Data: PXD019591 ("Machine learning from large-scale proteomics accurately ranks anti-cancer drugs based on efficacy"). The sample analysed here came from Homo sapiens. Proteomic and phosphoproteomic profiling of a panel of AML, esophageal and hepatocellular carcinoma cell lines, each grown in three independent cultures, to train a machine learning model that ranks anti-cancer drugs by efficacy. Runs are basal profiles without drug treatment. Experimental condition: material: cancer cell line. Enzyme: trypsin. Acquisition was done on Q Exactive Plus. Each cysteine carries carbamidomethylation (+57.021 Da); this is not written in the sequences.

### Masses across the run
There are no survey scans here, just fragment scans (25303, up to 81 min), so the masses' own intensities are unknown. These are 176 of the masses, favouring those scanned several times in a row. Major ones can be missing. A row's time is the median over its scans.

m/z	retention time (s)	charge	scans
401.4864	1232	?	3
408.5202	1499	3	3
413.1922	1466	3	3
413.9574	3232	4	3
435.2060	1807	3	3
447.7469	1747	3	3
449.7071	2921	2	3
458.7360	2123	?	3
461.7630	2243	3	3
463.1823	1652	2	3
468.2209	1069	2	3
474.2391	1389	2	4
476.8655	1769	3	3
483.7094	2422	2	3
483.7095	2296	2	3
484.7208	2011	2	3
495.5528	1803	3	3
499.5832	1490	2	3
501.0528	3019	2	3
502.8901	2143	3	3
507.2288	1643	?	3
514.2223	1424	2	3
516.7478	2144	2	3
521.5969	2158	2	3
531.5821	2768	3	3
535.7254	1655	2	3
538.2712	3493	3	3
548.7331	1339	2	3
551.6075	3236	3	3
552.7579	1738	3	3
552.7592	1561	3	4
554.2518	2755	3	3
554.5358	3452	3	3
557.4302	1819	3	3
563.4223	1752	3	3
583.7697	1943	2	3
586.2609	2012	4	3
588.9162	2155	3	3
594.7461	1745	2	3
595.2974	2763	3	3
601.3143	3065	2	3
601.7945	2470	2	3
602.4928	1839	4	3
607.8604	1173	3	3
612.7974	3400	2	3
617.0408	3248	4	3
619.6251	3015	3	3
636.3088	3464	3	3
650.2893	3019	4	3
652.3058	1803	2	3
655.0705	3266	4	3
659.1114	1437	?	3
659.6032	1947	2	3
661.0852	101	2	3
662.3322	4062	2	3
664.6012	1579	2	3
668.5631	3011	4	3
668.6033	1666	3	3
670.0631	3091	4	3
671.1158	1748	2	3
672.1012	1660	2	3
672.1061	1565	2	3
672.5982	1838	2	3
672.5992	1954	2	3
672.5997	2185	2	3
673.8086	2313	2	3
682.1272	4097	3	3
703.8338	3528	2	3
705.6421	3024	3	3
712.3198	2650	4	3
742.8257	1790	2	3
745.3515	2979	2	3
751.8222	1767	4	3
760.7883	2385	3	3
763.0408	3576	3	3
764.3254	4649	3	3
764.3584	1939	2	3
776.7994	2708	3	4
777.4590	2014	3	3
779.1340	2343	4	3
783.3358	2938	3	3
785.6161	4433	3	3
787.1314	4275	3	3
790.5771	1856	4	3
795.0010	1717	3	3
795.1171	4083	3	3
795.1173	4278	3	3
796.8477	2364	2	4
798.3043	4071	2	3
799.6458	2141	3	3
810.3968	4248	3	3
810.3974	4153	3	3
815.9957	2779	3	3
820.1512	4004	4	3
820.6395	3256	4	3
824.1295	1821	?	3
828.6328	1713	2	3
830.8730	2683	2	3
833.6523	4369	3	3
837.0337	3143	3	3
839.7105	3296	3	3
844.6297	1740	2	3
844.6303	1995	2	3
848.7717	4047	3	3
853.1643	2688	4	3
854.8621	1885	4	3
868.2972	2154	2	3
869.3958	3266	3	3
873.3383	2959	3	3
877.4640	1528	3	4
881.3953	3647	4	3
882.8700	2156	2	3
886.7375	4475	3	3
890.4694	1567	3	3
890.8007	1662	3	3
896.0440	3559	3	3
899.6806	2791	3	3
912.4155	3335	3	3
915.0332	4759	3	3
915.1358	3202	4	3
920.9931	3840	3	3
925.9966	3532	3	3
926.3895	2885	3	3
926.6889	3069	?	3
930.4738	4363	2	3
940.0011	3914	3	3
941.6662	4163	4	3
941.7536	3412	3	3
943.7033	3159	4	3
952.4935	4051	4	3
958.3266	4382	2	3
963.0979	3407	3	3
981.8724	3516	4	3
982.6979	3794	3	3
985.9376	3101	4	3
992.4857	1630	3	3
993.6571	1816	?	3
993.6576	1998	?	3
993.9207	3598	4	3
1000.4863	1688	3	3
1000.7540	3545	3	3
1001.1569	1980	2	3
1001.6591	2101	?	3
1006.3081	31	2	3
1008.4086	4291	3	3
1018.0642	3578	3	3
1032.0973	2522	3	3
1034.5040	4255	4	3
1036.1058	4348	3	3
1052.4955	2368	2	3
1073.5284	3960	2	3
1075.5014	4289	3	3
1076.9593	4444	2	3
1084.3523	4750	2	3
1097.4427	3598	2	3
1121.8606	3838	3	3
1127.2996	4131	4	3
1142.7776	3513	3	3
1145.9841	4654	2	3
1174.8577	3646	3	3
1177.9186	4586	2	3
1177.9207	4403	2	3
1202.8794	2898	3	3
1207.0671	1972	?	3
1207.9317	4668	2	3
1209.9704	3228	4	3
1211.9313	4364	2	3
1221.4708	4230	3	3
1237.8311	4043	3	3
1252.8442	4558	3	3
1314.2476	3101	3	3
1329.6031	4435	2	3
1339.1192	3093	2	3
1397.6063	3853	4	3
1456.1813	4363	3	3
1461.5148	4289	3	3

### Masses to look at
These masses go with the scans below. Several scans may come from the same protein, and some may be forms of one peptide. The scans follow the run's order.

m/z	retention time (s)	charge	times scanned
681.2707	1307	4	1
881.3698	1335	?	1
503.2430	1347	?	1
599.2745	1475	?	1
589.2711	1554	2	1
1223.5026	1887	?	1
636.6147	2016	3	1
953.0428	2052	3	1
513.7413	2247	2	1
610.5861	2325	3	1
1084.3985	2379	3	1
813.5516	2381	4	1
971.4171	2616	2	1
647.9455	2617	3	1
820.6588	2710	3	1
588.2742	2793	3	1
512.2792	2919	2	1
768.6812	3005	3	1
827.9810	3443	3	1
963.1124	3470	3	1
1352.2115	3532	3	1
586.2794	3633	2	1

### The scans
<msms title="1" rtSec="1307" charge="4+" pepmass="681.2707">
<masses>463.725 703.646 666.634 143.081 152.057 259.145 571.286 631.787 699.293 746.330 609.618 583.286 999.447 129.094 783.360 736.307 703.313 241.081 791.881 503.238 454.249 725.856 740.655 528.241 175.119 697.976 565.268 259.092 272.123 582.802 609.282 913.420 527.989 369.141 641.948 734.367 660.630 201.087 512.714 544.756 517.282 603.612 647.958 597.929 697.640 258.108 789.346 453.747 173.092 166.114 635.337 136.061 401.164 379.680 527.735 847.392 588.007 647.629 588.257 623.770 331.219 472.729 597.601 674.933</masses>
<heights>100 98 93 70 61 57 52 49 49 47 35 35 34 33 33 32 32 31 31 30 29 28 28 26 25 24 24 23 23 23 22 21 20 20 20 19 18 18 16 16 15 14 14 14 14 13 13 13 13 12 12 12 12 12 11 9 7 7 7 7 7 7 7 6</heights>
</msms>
Putative IDs: {"AAEEQGDDQDS(ph)EKSKPAGS(ph)DGERR": "85%"}
Peak labels:
* 143.081 = b2
* 166.114 = y2²⁺
* 175.119 = y1
* 259.145 = y4²⁺
* 272.123 = b3
* 331.219 = y2
* 379.680 = y7-H3PO4²⁺
* 401.164 = b4
* 463.725 = y9-H3PO4²⁺
* 512.714 = y9²⁺
* 517.282 = y4
* 571.286 = y11-H3PO4²⁺
* 635.337 = y12-H3PO4²⁺
* 783.360 = y14-H3PO4²⁺

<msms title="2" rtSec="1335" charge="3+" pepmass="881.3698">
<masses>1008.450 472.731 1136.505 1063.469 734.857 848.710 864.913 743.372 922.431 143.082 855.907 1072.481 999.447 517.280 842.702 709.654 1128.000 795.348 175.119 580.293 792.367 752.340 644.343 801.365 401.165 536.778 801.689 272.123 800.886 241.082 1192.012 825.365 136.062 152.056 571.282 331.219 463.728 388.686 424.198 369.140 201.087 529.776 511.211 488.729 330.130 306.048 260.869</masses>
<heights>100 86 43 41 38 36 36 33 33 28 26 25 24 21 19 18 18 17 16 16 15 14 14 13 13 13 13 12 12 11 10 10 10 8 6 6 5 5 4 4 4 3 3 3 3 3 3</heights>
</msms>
Relative to scan 1, the neutral mass is about 79.97 Da lighter. Recurring here: scan 1's b2, b3, b4, y1, y2 and y4. Moved by the same mass, divided by the ion's charge: that scan's y9²⁺ to 472.731.
Putative IDs: {"AAEEQGDDQDS(ph)EKSKPAGSDGERR": "95%"}
Peak labels:
* 143.082 = b2
* 175.119 = y1
* 201.087 = internal AE
* 272.123 = b3
* 330.130 = internal AEE
* 331.219 = y2
* 388.686 = y7²⁺
* 401.165 = b4
* 463.728 = y9-H2O²⁺
* 472.731 = y9²⁺
* 511.211 = b5-H2O
* 517.280 = y4
* 536.778 = y10²⁺
* 580.293 = y11²⁺
* 644.343 = y12²⁺
* 743.372 = y14-H3PO4²⁺
* 792.367 = y14²⁺
* 800.886 = y15-H3PO4²⁺
* 848.710 = parent-H3PO4³⁺
* 864.913 = y16-H3PO4²⁺
* 922.431 = y17-H3PO4²⁺
* 1008.450 = y19-H3PO4²⁺
* 1072.481 = y20-H3PO4²⁺

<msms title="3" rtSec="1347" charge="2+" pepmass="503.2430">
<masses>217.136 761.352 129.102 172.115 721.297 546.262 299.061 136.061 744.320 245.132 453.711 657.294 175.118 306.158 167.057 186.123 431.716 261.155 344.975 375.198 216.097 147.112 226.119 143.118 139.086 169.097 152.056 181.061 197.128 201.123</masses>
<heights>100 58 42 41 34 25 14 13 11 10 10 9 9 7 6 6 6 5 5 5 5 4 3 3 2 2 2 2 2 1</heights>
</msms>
Putative IDs: {"MISQGNNNK": "99%"}
Peak labels:
* 129.102 = y1-H2O
* 147.112 = y1
* 201.123 = internal IS
* 216.097 = internal SQ
* 217.136 = a2
* 245.132 = b2
* 261.155 = y2
* 375.198 = y3
* 546.262 = y5
* 657.294 = y6-NH3
* 744.320 = y7-NH3
* 761.352 = y7

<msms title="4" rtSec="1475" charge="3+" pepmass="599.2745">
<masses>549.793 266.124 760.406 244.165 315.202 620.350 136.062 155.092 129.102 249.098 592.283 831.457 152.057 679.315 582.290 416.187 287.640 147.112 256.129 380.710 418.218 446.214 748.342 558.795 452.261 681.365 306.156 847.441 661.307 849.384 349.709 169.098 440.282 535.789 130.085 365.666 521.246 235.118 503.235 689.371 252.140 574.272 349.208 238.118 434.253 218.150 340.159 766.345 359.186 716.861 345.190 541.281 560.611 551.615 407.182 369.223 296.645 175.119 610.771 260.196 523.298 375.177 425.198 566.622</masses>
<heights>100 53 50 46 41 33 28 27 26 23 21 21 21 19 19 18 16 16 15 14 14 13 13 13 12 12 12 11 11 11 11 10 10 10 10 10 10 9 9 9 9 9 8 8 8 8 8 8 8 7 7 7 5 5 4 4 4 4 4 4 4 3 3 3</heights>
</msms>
Putative IDs: {"HQPASASSTAAS(ph)PAHPAK": "99%"}
Peak labels:
* 129.102 = y1-H2O
* 130.085 = y1-NH3
* 147.112 = y1
* 169.098 = internal PA
* 218.150 = y2
* 235.118 = internal HP
* 238.118 = internal PAS-H2O
* 249.098 = b2-NH3
* 256.129 = internal PAS
* 266.124 = b2
* 287.640 = b6-H2O²⁺
* 296.645 = b6²⁺
* 306.156 = internal PAH
* 315.202 = y3
* 340.159 = b7²⁺
* 345.190 = y7-H3PO4²⁺
* 380.710 = y8-H3PO4²⁺
* 425.198 = b9-H2O²⁺
* 434.253 = y4-H2O
* 452.261 = y4
* 503.235 = b5-H2O
* 521.246 = b5
* 523.298 = y5
* 566.622 = parent-H3PO4³⁺
* 574.272 = b6-H2O
* 592.283 = b6
* 620.350 = y6
* 661.307 = b7-H2O
* 679.315 = b7
* 689.371 = y7-H3PO4
* 716.861 = y16-H3PO4²⁺
* 748.342 = b8-H2O
* 760.406 = y8-H3PO4
* 766.345 = b8
* 849.384 = b9-H2O

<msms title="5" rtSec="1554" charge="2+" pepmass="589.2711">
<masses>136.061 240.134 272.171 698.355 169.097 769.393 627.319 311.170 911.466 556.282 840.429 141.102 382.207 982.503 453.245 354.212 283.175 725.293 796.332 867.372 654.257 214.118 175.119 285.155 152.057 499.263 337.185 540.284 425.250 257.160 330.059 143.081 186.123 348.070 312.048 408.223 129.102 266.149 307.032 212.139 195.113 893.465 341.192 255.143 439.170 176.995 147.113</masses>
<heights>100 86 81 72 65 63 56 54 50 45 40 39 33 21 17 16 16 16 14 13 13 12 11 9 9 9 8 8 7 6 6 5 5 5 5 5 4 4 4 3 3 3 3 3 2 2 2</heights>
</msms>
Putative IDs: {"PAAAAAAGSAS(ph)PR": "98%"}
Peak labels:
* 141.102 = a2
* 143.081 = internal AA
* 169.097 = b2
* 175.119 = y1
* 212.139 = a3
* 214.118 = internal AAA
* 240.134 = b3
* 255.143 = y2-NH3
* 272.171 = y2
* 283.175 = a4
* 285.155 = internal AAAA
* 311.170 = b4
* 341.192 = y3-H3PO4
* 354.212 = a5
* 382.207 = b5
* 425.250 = a6
* 439.170 = y3
* 453.245 = b6
* 499.263 = y5-H3PO4
* 540.284 = parent-H3PO4²⁺
* 556.282 = y6-H3PO4
* 627.319 = y7-H3PO4
* 654.257 = y6
* 698.355 = y8-H3PO4
* 725.293 = y7
* 769.393 = y9-H3PO4
* 796.332 = y8
* 840.429 = y10-H3PO4
* 867.372 = y9
* 911.466 = y11-H3PO4
* 982.503 = y12-H3PO4

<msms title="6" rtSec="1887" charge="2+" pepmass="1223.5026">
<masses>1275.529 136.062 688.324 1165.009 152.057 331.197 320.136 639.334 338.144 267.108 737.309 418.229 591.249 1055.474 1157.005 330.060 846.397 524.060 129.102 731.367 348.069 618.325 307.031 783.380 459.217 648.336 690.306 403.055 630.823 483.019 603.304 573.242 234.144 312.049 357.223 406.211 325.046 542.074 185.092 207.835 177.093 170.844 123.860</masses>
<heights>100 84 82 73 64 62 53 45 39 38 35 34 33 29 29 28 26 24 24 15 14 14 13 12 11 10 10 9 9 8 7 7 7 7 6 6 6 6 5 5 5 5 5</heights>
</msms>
Putative IDs: {"HEAPSS(ph)PISGQPCGDDQNASPSK": "60%", "HEAPS(ph)SPISGQPCGDDQNASPSK": "15%", "HEAPSSPIS(ph)GQPCGDDQNASPSK": "10%"}
Same sequence; the site is what is uncertain.
Peak labels, assuming the first:
* 129.102 = y1-H2O
* 234.144 = y2
* 267.108 = b2
* 320.136 = b3-H2O
* 331.197 = y3
* 338.144 = b3
* 418.229 = y4
* 591.249 = b6-H3PO4
* 603.304 = y6
* 731.367 = y7
* 846.397 = y8
* 1275.529 = y12

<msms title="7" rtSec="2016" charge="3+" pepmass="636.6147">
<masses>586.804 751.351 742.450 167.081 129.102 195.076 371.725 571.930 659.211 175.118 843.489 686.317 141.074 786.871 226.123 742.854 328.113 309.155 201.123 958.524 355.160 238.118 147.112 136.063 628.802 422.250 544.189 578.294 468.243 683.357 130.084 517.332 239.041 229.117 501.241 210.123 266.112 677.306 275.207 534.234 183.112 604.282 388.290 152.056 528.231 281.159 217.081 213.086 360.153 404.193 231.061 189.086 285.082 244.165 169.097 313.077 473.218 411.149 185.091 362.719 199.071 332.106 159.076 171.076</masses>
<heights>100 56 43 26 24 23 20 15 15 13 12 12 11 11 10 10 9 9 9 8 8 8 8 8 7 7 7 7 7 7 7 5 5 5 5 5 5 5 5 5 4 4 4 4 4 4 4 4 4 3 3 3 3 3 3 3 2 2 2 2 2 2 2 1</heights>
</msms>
Putative IDs: {"AS(ph)PAPDDTDDTPQELKK": "99%"}
Peak labels:
* 129.102 = y1-H2O
* 130.084 = y1-NH3
* 147.112 = y1
* 238.118 = b3-H3PO4
* 239.041 = b2
* 275.207 = y2
* 309.155 = b4-H3PO4
* 328.113 = internal PDD
* 332.106 = internal DDT
* 355.160 = internal PQE
* 362.719 = y6-H2O²⁺
* 371.725 = y6²⁺
* 388.290 = y3
* 422.250 = y7²⁺
* 468.243 = internal PQEL
* 517.332 = y4
* 544.189 = internal PDDTD
* 659.211 = internal PDDTDD
* 742.450 = y6
* 751.351 = y13²⁺
* 786.871 = y14²⁺
* 843.489 = y7
* 958.524 = y8

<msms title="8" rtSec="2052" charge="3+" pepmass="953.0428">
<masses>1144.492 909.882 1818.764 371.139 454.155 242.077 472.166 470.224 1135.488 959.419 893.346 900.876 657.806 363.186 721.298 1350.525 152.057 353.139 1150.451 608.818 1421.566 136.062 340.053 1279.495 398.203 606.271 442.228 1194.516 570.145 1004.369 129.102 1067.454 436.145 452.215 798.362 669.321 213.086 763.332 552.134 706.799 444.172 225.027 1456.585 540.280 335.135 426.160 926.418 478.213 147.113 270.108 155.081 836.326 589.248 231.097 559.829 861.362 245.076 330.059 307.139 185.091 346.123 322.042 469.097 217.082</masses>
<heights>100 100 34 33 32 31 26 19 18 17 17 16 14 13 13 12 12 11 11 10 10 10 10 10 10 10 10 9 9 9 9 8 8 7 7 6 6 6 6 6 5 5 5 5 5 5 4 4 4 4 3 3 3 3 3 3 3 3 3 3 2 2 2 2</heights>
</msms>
Putative IDs: {"S(ph)GDETPGSEVPGDKAAEEQGDDQDSEK": "99%"}
Peak labels:
* 129.102 = y1-H2O
* 147.113 = y1
* 155.081 = internal PG
* 217.082 = internal SE
* 225.027 = b2
* 231.097 = y4-NH3²⁺
* 242.077 = b3-H3PO4
* 245.076 = internal DE
* 270.108 = internal PGD
* 322.042 = b3-H2O
* 340.053 = b3
* 346.123 = internal DET
* 363.186 = y3
* 398.203 = internal PGDK
* 444.172 = internal EEQG
* 469.097 = b4
* 470.224 = internal PGSEV
* 472.166 = b5-H3PO4
* 478.213 = y4
* 540.280 = internal PGDKAA
* 552.134 = b5-H2O
* 570.145 = b5
* 589.248 = y5-NH3
* 606.271 = y5
* 721.298 = y6
* 836.326 = y7
* 861.362 = y16²⁺
* 893.346 = y8
* 900.876 = y17-H2O²⁺
* 909.882 = y17²⁺
* 959.419 = y18²⁺
* 1004.369 = y9-NH3
* 1067.454 = y20²⁺
* 1135.488 = y22-H2O²⁺
* 1144.492 = y22²⁺
* 1150.451 = y10
* 1279.495 = y11
* 1350.525 = y12
* 1421.566 = y13
* 1818.764 = y17

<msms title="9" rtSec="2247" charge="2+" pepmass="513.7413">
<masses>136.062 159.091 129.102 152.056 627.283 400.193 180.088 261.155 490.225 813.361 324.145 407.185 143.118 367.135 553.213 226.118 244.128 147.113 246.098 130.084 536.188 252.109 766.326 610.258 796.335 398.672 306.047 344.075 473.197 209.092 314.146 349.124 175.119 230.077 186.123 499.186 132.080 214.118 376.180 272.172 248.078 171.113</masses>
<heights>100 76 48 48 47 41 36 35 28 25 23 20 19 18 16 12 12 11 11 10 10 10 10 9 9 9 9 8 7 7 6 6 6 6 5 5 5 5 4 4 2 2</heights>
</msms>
Putative IDs: {"(carb)-GIWHNDNK": "85%"}
Peak labels:
* 129.102 = y1-H2O
* 130.084 = y1-NH3
* 147.113 = y1
* 159.091 = Imm-W
* 186.123 = a2
* 214.118 = b2
* 230.077 = internal ND
* 244.128 = y2-NH3
* 252.109 = internal HN
* 261.155 = y2
* 314.146 = y5²⁺
* 324.145 = internal WH
* 367.135 = internal HND
* 376.180 = y3
* 398.672 = y6-NH3²⁺
* 400.193 = b3
* 407.185 = y6²⁺
* 473.197 = y4-NH3
* 490.225 = y4
* 553.213 = internal WHND
* 610.258 = y5-NH3
* 627.283 = y5
* 766.326 = b6
* 796.335 = y6-NH3
* 813.361 = y6

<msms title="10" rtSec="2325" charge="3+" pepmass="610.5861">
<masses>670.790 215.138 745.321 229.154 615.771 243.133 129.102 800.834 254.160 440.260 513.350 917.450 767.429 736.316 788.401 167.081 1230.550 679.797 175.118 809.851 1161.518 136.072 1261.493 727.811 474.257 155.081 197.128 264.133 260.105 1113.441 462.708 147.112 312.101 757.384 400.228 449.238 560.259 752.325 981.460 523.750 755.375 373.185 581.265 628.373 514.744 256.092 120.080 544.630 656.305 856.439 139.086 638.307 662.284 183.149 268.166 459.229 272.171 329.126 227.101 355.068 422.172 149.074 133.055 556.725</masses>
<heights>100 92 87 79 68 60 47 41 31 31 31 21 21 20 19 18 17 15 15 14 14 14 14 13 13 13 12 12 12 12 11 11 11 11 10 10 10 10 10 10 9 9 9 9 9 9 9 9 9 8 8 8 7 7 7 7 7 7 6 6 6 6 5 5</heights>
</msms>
Putative IDs: {"LEMQS(ph)DEECDRKPL": "99%"}
Peak labels:
* 215.138 = a2
* 229.154 = y2
* 243.133 = b2
* 260.105 = internal MQ
* 400.228 = internal DRK
* 459.229 = y7²⁺
* 513.350 = y4
* 514.744 = y8-H2O²⁺
* 523.750 = y8²⁺
* 560.259 = internal CDRK
* 581.265 = y9²⁺
* 615.771 = y10-H3PO4²⁺
* 628.373 = y5
* 679.797 = y11-H3PO4²⁺
* 745.321 = y12-H3PO4²⁺
* 788.401 = y6
* 800.834 = b13-H3PO4²⁺
* 809.851 = y13-H3PO4²⁺
* 917.450 = y7
* 1161.518 = y9
* 1230.550 = y10-H3PO4

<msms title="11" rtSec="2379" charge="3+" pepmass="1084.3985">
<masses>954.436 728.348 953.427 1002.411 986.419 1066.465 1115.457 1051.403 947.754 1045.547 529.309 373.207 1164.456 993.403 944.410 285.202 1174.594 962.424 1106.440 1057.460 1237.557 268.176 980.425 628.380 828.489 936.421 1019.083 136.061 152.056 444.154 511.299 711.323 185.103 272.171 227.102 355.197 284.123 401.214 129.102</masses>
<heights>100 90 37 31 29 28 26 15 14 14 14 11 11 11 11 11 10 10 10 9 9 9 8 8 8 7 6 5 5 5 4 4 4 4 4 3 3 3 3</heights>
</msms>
Putative IDs: {"KRPACDPEPGES(ph)GS(ph)S(ph)S(ph)DEGCTVVRPEK": "85%"}
Peak labels:
* 129.102 = y1-H2O
* 227.102 = internal PE
* 268.176 = b2-NH3
* 284.123 = internal EPG
* 285.202 = b2
* 355.197 = y3-H2O
* 373.207 = y3
* 444.154 = internal PACD
* 511.299 = y4-H2O
* 529.309 = y4
* 628.380 = y5
* 711.323 = b6-NH3
* 728.348 = b6
* 828.489 = y7
* 936.421 = b8-H2O
* 954.436 = b8
* 1045.547 = y9
* 1174.594 = y10
* 1237.557 = b11

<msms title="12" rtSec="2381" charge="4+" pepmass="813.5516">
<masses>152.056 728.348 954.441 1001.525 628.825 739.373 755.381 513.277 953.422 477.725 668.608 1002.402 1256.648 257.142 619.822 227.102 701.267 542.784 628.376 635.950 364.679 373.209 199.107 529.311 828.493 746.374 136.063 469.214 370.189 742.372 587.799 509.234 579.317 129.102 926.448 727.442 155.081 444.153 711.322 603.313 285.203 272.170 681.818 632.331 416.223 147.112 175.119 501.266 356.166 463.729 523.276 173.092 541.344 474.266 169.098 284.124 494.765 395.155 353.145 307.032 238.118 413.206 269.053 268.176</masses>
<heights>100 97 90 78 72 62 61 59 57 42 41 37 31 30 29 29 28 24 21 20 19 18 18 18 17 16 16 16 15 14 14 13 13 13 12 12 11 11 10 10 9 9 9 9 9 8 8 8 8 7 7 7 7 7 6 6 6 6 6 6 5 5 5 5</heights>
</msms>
Same neutral mass as scan 11, at another charge and at about the same time. The peaks in common include scan 11's b2, b6, b8, y3, y4, y5 and y7.
Putative IDs: {"KRPACDPEPGES(ph)GS(ph)S(ph)S(ph)DEGCTVVRPEK": "90%"}
Peak labels:
* 129.102 = y1-H2O
* 147.112 = y1
* 268.176 = b2-NH3
* 284.124 = internal EPG
* 285.203 = b2
* 356.166 = b6-NH3²⁺
* 364.679 = b6²⁺
* 373.209 = y3
* 413.206 = b7²⁺
* 444.153 = internal PACD
* 469.214 = b8-NH3²⁺
* 477.725 = b8²⁺
* 494.765 = y8²⁺
* 523.276 = y9²⁺
* 529.311 = y4
* 587.799 = y10²⁺
* 628.376 = y5
* 711.322 = b6-NH3
* 727.442 = y6
* 728.348 = b6
* 828.493 = y7
* 926.448 = a8
* 954.441 = b8

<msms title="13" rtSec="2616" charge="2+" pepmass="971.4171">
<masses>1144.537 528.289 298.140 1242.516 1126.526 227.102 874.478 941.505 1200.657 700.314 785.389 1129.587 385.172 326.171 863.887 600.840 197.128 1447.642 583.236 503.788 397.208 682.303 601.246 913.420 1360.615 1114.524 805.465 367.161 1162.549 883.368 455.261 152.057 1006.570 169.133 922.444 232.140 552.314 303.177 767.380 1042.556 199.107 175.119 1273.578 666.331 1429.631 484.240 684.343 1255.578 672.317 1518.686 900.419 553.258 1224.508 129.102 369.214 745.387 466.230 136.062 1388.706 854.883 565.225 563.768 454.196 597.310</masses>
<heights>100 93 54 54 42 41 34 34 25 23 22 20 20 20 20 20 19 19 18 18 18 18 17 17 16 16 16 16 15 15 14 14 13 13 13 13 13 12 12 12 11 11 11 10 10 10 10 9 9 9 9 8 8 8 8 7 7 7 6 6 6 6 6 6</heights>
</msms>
Putative IDs: {"VPEASSEPFDTSS(ph)PQAGR": "95%"}
Peak labels:
* 169.133 = a2
* 175.119 = y1
* 197.128 = b2
* 199.107 = internal PE-CO
* 227.102 = internal PE
* 232.140 = y2
* 298.140 = internal PEA
* 303.177 = y3
* 326.171 = b3
* 369.214 = a4
* 385.172 = internal PEAS
* 397.208 = b4
* 466.230 = b5-H2O
* 484.240 = b5
* 528.289 = y5
* 553.258 = b6-H2O
* 597.310 = y6-H3PO4
* 601.246 = internal PEASSE
* 672.317 = a7
* 682.303 = b7-H2O
* 684.343 = y7-H3PO4
* 700.314 = b7
* 785.389 = y8-H3PO4
* 883.368 = y8
* 900.419 = y9-H3PO4
* 1144.537 = y11-H3PO4
* 1224.508 = y11-H2O
* 1242.516 = y11
* 1273.578 = y12-H3PO4
* 1360.615 = y13-H3PO4
* 1447.642 = y14-H3PO4
* 1518.686 = y15-H3PO4

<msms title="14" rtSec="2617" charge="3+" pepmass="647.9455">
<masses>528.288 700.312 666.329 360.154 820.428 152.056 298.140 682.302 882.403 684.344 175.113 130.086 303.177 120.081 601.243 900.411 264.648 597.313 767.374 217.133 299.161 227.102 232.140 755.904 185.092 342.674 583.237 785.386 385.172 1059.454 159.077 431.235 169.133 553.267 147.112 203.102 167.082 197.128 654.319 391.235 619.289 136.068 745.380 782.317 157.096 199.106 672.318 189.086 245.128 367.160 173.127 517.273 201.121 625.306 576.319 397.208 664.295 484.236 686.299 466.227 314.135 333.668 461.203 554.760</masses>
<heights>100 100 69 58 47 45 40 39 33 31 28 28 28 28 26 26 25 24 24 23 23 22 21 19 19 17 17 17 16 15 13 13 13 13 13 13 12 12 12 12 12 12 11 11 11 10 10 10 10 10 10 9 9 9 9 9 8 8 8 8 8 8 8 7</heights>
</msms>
The same neutral mass as scan 13, in a different charge state and at about the same time. Recurring here: that scan's b2, b4, b5, b7, y2, y3 and y5.
Putative IDs: {"VPEASSEPFDTSS(ph)PQAGR": "98%"}
Peak labels:
* 120.081 = Imm-F
* 159.077 = internal AS
* 169.133 = a2
* 189.086 = internal TS
* 197.128 = b2
* 199.106 = internal PE-CO
* 217.133 = internal PF-CO
* 227.102 = internal PE
* 232.140 = y2
* 245.128 = internal PF
* 264.648 = y5²⁺
* 298.140 = internal PEA
* 299.161 = y6-H3PO4²⁺
* 303.177 = y3
* 314.135 = internal SEP
* 342.674 = y7-H3PO4²⁺
* 360.154 = internal PFD
* 385.172 = internal PEAS
* 397.208 = b4
* 431.235 = y4
* 461.203 = internal SEPF
* 466.227 = b5-H2O
* 484.236 = b5
* 528.288 = y5
* 597.313 = y6-H3PO4
* 601.243 = internal PEASSE
* 672.318 = a7
* 682.302 = b7-H2O
* 684.344 = y7-H3PO4
* 700.312 = b7
* 782.317 = y7
* 785.386 = y8-H3PO4
* 900.411 = y9-H3PO4
* 1059.454 = b10

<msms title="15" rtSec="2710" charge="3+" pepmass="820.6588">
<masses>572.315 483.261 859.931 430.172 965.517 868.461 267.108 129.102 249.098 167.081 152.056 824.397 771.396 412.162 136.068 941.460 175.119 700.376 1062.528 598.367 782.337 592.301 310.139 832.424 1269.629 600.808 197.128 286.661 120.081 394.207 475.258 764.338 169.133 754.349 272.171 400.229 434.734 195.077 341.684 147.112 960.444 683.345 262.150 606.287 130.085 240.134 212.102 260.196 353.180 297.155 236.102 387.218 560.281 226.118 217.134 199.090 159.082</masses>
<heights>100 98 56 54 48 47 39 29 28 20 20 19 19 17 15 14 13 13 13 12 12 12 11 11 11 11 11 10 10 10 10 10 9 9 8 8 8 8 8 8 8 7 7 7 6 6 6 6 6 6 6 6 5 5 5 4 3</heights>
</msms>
Putative IDs: {"EHYPVSS(ph)PS(ph)S(ph)PSPPAQPGGVSR": "25%", "EHYPVSS(ph)PSS(ph)PS(ph)PPAQPGGVSR": "25%", "EHYPVS(ph)SPS(ph)S(ph)PSPPAQPGGVSR": "10%", "EHYPVS(ph)SPSS(ph)PS(ph)PPAQPGGVSR": "10%"}
Same sequence; the site is what is uncertain.
Peak labels, assuming the first:
* 169.133 = internal PV-CO
* 175.119 = y1
* 197.128 = internal PV
* 212.102 = internal PGG
* 226.118 = internal QP
* 249.098 = b2-H2O
* 262.150 = y2
* 267.108 = b2
* 286.661 = y6²⁺
* 297.155 = internal PAQ
* 341.684 = y7-H2O²⁺
* 353.180 = internal SPPA
* 394.207 = internal PPAQ
* 400.229 = y4-H2O
* 412.162 = b3-H2O
* 430.172 = b3
* 434.734 = y9²⁺
* 475.258 = y5
* 483.261 = y10²⁺
* 572.315 = y6
* 683.345 = y7-NH3
* 700.376 = y7
* 782.337 = b7-H3PO4
* 868.461 = y9
* 965.517 = y10

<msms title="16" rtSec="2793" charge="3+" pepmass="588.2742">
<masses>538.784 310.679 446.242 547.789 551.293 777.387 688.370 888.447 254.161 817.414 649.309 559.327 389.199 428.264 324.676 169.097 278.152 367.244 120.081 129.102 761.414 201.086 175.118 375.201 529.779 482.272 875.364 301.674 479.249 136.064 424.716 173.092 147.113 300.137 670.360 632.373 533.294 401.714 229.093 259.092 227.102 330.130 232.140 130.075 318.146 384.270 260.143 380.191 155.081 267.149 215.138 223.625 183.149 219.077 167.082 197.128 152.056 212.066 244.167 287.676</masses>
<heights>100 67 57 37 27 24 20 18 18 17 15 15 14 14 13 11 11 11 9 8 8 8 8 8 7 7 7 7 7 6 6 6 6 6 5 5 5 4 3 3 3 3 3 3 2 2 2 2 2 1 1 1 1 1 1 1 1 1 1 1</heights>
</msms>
Putative IDs: {"RPLDS(ph)PEAEELPAMK": "99%"}
Peak labels:
* 129.102 = y1-H2O
* 147.113 = y1
* 169.097 = internal PA
* 173.092 = internal EA-CO
* 201.086 = internal EA
* 223.625 = y4²⁺
* 227.102 = internal PE
* 254.161 = b2
* 259.092 = internal EE
* 260.143 = y2-H2O
* 278.152 = y2
* 300.137 = internal PAM
* 324.676 = b6-H3PO4²⁺
* 330.130 = internal EAE
* 367.244 = b3
* 389.199 = b7-H3PO4²⁺
* 424.716 = b8-H3PO4²⁺
* 446.242 = y4
* 482.272 = b4
* 551.293 = b5-H3PO4
* 559.327 = y5
* 670.360 = y6-H2O
* 688.370 = y6
* 777.387 = b7-H3PO4
* 817.414 = y7
* 875.364 = b7
* 888.447 = y8

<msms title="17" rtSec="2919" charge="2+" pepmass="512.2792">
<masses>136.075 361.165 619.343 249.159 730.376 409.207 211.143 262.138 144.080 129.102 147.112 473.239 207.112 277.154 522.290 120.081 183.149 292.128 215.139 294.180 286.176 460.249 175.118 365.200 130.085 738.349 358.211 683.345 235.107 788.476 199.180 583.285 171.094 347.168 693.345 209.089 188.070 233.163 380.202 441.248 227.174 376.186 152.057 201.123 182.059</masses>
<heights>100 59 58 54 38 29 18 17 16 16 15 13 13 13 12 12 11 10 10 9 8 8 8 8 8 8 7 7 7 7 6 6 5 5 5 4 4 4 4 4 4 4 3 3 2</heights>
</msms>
Putative IDs: unidentified

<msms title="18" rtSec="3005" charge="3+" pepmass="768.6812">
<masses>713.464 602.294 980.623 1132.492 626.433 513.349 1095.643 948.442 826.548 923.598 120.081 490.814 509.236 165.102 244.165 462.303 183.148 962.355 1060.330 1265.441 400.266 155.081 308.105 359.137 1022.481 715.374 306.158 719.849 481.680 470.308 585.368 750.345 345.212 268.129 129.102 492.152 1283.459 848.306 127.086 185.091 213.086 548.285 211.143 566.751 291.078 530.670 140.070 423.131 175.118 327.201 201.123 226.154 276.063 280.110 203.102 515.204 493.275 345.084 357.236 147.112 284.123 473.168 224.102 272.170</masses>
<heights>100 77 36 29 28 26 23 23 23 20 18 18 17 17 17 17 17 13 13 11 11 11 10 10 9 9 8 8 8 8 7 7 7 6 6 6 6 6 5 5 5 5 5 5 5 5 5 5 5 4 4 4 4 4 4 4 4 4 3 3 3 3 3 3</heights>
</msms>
Putative IDs: {"ETADS(ph)HENNMDGPISLIRPK": "65%", "ET(ph)ADSHENNMDGPISLIRPK": "35%"}
Same sequence; the site is what is uncertain.
Peak labels, assuming the first:
* 127.086 = internal GP-CO
* 129.102 = y1-H2O
* 147.112 = y1
* 155.081 = internal GP
* 183.148 = internal PI-CO
* 201.123 = internal IS
* 203.102 = a2
* 211.143 = internal PI
* 213.086 = b2-H2O
* 226.154 = y2-H2O
* 244.165 = y2
* 284.123 = b3-H2O
* 357.236 = y6²⁺
* 400.266 = y3
* 462.303 = y8²⁺
* 470.308 = internal SLIR
* 490.814 = y9²⁺
* 513.349 = y4
* 530.670 = b9-H2O²⁺
* 626.433 = y5
* 713.464 = y6
* 826.548 = y7
* 923.598 = y8
* 980.623 = y9
* 1060.330 = b9-H2O
* 1095.643 = y10
* 1283.459 = b12-H3PO4

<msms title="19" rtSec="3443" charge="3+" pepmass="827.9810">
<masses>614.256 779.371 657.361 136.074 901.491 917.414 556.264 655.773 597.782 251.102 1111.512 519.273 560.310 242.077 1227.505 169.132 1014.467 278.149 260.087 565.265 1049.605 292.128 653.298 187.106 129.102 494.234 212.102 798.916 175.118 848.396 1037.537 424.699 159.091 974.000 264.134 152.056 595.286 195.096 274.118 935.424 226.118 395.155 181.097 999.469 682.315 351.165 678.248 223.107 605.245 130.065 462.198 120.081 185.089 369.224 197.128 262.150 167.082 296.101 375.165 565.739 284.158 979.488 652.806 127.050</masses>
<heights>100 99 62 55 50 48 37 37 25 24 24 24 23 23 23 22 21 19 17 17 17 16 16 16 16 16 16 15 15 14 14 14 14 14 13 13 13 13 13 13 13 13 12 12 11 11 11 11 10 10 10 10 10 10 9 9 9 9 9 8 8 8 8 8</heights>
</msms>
Putative IDs: {"GSDYSWSYQT(ph)PPSS(ph)PSTTMSR": "70%", "GSDYSWS(ph)YQTPPSS(ph)PSTTMSR": "15%", "GSDYS(ph)WSYQTPPSS(ph)PSTTMSR": "10%"}
Same sequence; the site is what is uncertain.
Peak labels, assuming the first:
* 127.050 = b2-H2O
* 136.074 = Imm-Y
* 159.091 = Imm-W
* 175.118 = y1
* 223.107 = internal YS-CO
* 242.077 = b3-H2O
* 251.102 = internal YS
* 260.087 = b3
* 262.150 = y2
* 264.134 = internal YQ-CO
* 274.118 = internal SW
* 292.128 = internal YQ
* 424.699 = y8-H3PO4²⁺
* 494.234 = y4
* 565.265 = y11-H3PO4²⁺
* 595.286 = y5
* 605.245 = y11-H2O²⁺
* 614.256 = y11²⁺
* 655.773 = y12-H3PO4²⁺
* 678.248 = b6-H2O
* 682.315 = y6
* 779.371 = y7
* 848.396 = y8-H3PO4
* 935.424 = y9-H3PO4
* 1227.505 = y11

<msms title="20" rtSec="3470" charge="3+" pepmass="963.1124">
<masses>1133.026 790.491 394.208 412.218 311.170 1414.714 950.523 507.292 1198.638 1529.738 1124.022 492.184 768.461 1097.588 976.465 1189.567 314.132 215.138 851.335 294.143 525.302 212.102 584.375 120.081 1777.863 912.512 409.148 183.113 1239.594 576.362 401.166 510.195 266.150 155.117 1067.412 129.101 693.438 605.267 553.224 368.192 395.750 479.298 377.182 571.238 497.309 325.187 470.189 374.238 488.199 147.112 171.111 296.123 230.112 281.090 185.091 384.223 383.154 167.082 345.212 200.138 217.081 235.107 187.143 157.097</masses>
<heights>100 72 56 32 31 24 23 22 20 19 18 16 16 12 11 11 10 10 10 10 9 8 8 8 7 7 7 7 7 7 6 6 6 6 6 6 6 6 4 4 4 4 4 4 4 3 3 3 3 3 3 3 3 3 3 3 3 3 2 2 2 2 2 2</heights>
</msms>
Putative IDs: {"S(ph)LQTLPTDSSTFDTDTFCPPRPKPV": "99%"}
Peak labels:
* 120.081 = Imm-F
* 183.113 = b2-H3PO4
* 212.102 = internal QT-H2O
* 215.138 = y2
* 217.081 = internal TD
* 230.112 = internal QT
* 281.090 = b2
* 296.123 = internal PTD-H2O
* 311.170 = b3-H3PO4
* 314.132 = internal PTD
* 395.750 = y7²⁺
* 401.166 = internal PTDS
* 409.148 = b3
* 412.218 = b4-H3PO4
* 488.199 = internal PTDSS
* 492.184 = b4-H2O
* 510.195 = b4
* 525.302 = b5-H3PO4
* 576.362 = internal PPRPK
* 605.267 = b5-H2O
* 693.438 = y6
* 790.491 = y7
* 950.523 = y8
* 976.465 = y17²⁺
* 1097.588 = y9
* 1124.022 = y20-H2O²⁺
* 1133.026 = y20²⁺
* 1189.567 = y21²⁺
* 1198.638 = y10
* 1414.714 = y12
* 1529.738 = y13
* 1777.863 = y15

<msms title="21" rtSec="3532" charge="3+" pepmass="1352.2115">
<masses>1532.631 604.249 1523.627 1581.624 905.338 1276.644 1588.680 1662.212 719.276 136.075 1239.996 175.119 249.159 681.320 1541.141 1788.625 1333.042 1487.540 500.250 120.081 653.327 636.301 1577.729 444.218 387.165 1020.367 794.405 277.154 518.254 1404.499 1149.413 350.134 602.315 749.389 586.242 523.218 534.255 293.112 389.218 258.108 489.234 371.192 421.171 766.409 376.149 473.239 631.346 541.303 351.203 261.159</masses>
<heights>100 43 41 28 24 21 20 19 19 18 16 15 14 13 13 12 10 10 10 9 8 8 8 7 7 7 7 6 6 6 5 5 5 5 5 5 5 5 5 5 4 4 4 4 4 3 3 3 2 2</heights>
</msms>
Putative IDs: {"LYEGAFLPS(ph)SQWPRPKPDGEDTS(ph)GEEDADDCPGDR isolated at M+1": "35%", "LYEGAFLPSS(ph)QWPRPKPDGEDTS(ph)GEEDADDCPGDR isolated at M+1": "30%", "LYEGAFLPSSQWPRPKPDGEDT(ph)S(ph)GEEDADDCPGDR isolated at M+1": "15%", "LYEGAFLPS(ph)S(ph)QWPRPKPDGEDTSGEEDADDCPGDR isolated at M+1": "5%"}
Same sequence; the site is what is uncertain.
Peak labels, assuming the first:
* 120.081 = Imm-F
* 136.075 = Imm-Y
* 175.119 = y1
* 249.159 = a2
* 258.108 = internal EGA
* 277.154 = b2
* 350.134 = internal YEG
* 389.218 = internal GAFL
* 421.171 = internal YEGA
* 444.218 = y4
* 534.255 = b5
* 586.242 = y5-H2O
* 604.249 = y5
* 653.327 = a6
* 681.320 = b6
* 719.276 = y6
* 766.409 = a7
* 794.405 = b7
* 905.338 = y8
* 1020.367 = y9
* 1149.413 = y10
* 1404.499 = y13-H3PO4
* 1581.624 = y28-H3PO4²⁺

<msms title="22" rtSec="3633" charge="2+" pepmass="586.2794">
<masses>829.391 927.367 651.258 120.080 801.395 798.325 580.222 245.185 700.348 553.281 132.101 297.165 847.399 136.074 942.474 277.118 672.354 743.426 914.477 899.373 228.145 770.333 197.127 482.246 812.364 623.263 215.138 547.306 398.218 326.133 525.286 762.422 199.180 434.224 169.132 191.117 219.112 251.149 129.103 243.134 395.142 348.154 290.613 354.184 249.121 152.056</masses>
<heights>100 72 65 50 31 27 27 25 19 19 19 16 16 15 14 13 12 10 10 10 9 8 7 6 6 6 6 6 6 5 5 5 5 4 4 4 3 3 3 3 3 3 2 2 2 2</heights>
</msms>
Putative IDs: {"RAS(ph)GQAFELI": "99%"}
Peak labels:
* 120.080 = Imm-F
* 132.101 = y1
* 191.117 = internal AF-CO
* 215.138 = internal EL-CO
* 219.112 = internal AF
* 228.145 = b2
* 243.134 = internal EL
* 245.185 = y2
* 249.121 = internal FE-CO
* 277.118 = internal FE
* 290.613 = b5²⁺
* 297.165 = b3-H3PO4
* 326.133 = b6²⁺
* 348.154 = internal AFE
* 354.184 = b4-H3PO4
* 395.142 = b3
* 482.246 = b5-H3PO4
* 553.281 = b6-H3PO4
* 580.222 = b5
* 623.263 = a6
* 651.258 = b6
* 700.348 = b7-H3PO4
* 770.333 = a7
* 798.325 = b7
* 829.391 = b8-H3PO4
* 899.373 = a8
* 927.367 = b8
* 942.474 = b9-H3PO4

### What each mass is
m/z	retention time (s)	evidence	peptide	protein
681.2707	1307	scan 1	AAEEQGDDQDS(ph)EKSKPAGS(ph)DGERR	HNRNPUL2
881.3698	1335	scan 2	AAEEQGDDQDS(ph)EKSKPAGSDGERR	HNRNPUL2
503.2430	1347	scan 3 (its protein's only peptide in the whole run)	MISQGNNNK	CNOT10 (rests on one peptide)
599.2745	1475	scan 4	HQPASASSTAAS(ph)PAHPAK	EP400
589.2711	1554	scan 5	PAAAAAAGSAS(ph)PR	WRNIP1
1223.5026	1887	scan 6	HEAPSS(ph)PISGQPCGDDQNASPSK (site uncertain)	NCOR1
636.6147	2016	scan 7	AS(ph)PAPDDTDDTPQELKK	IPCEF1 (or a close relative)
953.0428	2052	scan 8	S(ph)GDETPGSEVPGDKAAEEQGDDQDSEK	HNRNPUL2
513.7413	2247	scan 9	(carb)-GIWHNDNK	CKB (or a close relative)
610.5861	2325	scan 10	LEMQS(ph)DEECDRKPL	IKZF2
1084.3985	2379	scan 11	KRPACDPEPGES(ph)GS(ph)S(ph)S(ph)DEGCTVVRPEK	RNF113A
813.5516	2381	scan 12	KRPACDPEPGES(ph)GS(ph)S(ph)S(ph)DEGCTVVRPEK	RNF113A
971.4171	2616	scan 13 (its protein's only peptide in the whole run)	VPEASSEPFDTSS(ph)PQAGR	ZHX3 (rests on one peptide)
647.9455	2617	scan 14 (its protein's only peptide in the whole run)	VPEASSEPFDTSS(ph)PQAGR	ZHX3 (rests on one peptide)
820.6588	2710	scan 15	EHYPVSS(ph)PS(ph)S(ph)PSPPAQPGGVSR (only a guess)	ANKRD17, if the peptide is right
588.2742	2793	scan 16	RPLDS(ph)PEAEELPAMK	TAF3
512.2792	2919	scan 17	no label	-
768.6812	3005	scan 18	ETADS(ph)HENNMDGPISLIRPK (site uncertain)	IKZF2
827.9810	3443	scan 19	GSDYSWSYQT(ph)PPSS(ph)PSTTMSR (site uncertain)	MTSS1
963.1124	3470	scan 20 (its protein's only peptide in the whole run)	S(ph)LQTLPTDSSTFDTDTFCPPRPKPV	MIEF1 (rests on one peptide)
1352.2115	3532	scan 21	LYEGAFLPS(ph)SQWPRPKPDGEDTS(ph)GEEDADDCPGDR isolated at M+1 (only a guess)	EP400, if the peptide is right
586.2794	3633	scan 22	RAS(ph)GQAFELI	STMN1 (or a close relative)

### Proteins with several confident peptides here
- Scans 1, 2 and 8: 2 peptides of Heterogeneous nuclear ribonucleoprotein U-like protein 2 (HNRNPUL2, Q1KMD3). These scans cover residues 161-198 of its 747 residues.
- Scans 10 and 18: 2 peptides of Zinc finger protein Helios (IKZF2, Q9UKS7). These scans cover residues 52-65 and 371-390 of its 526 residues.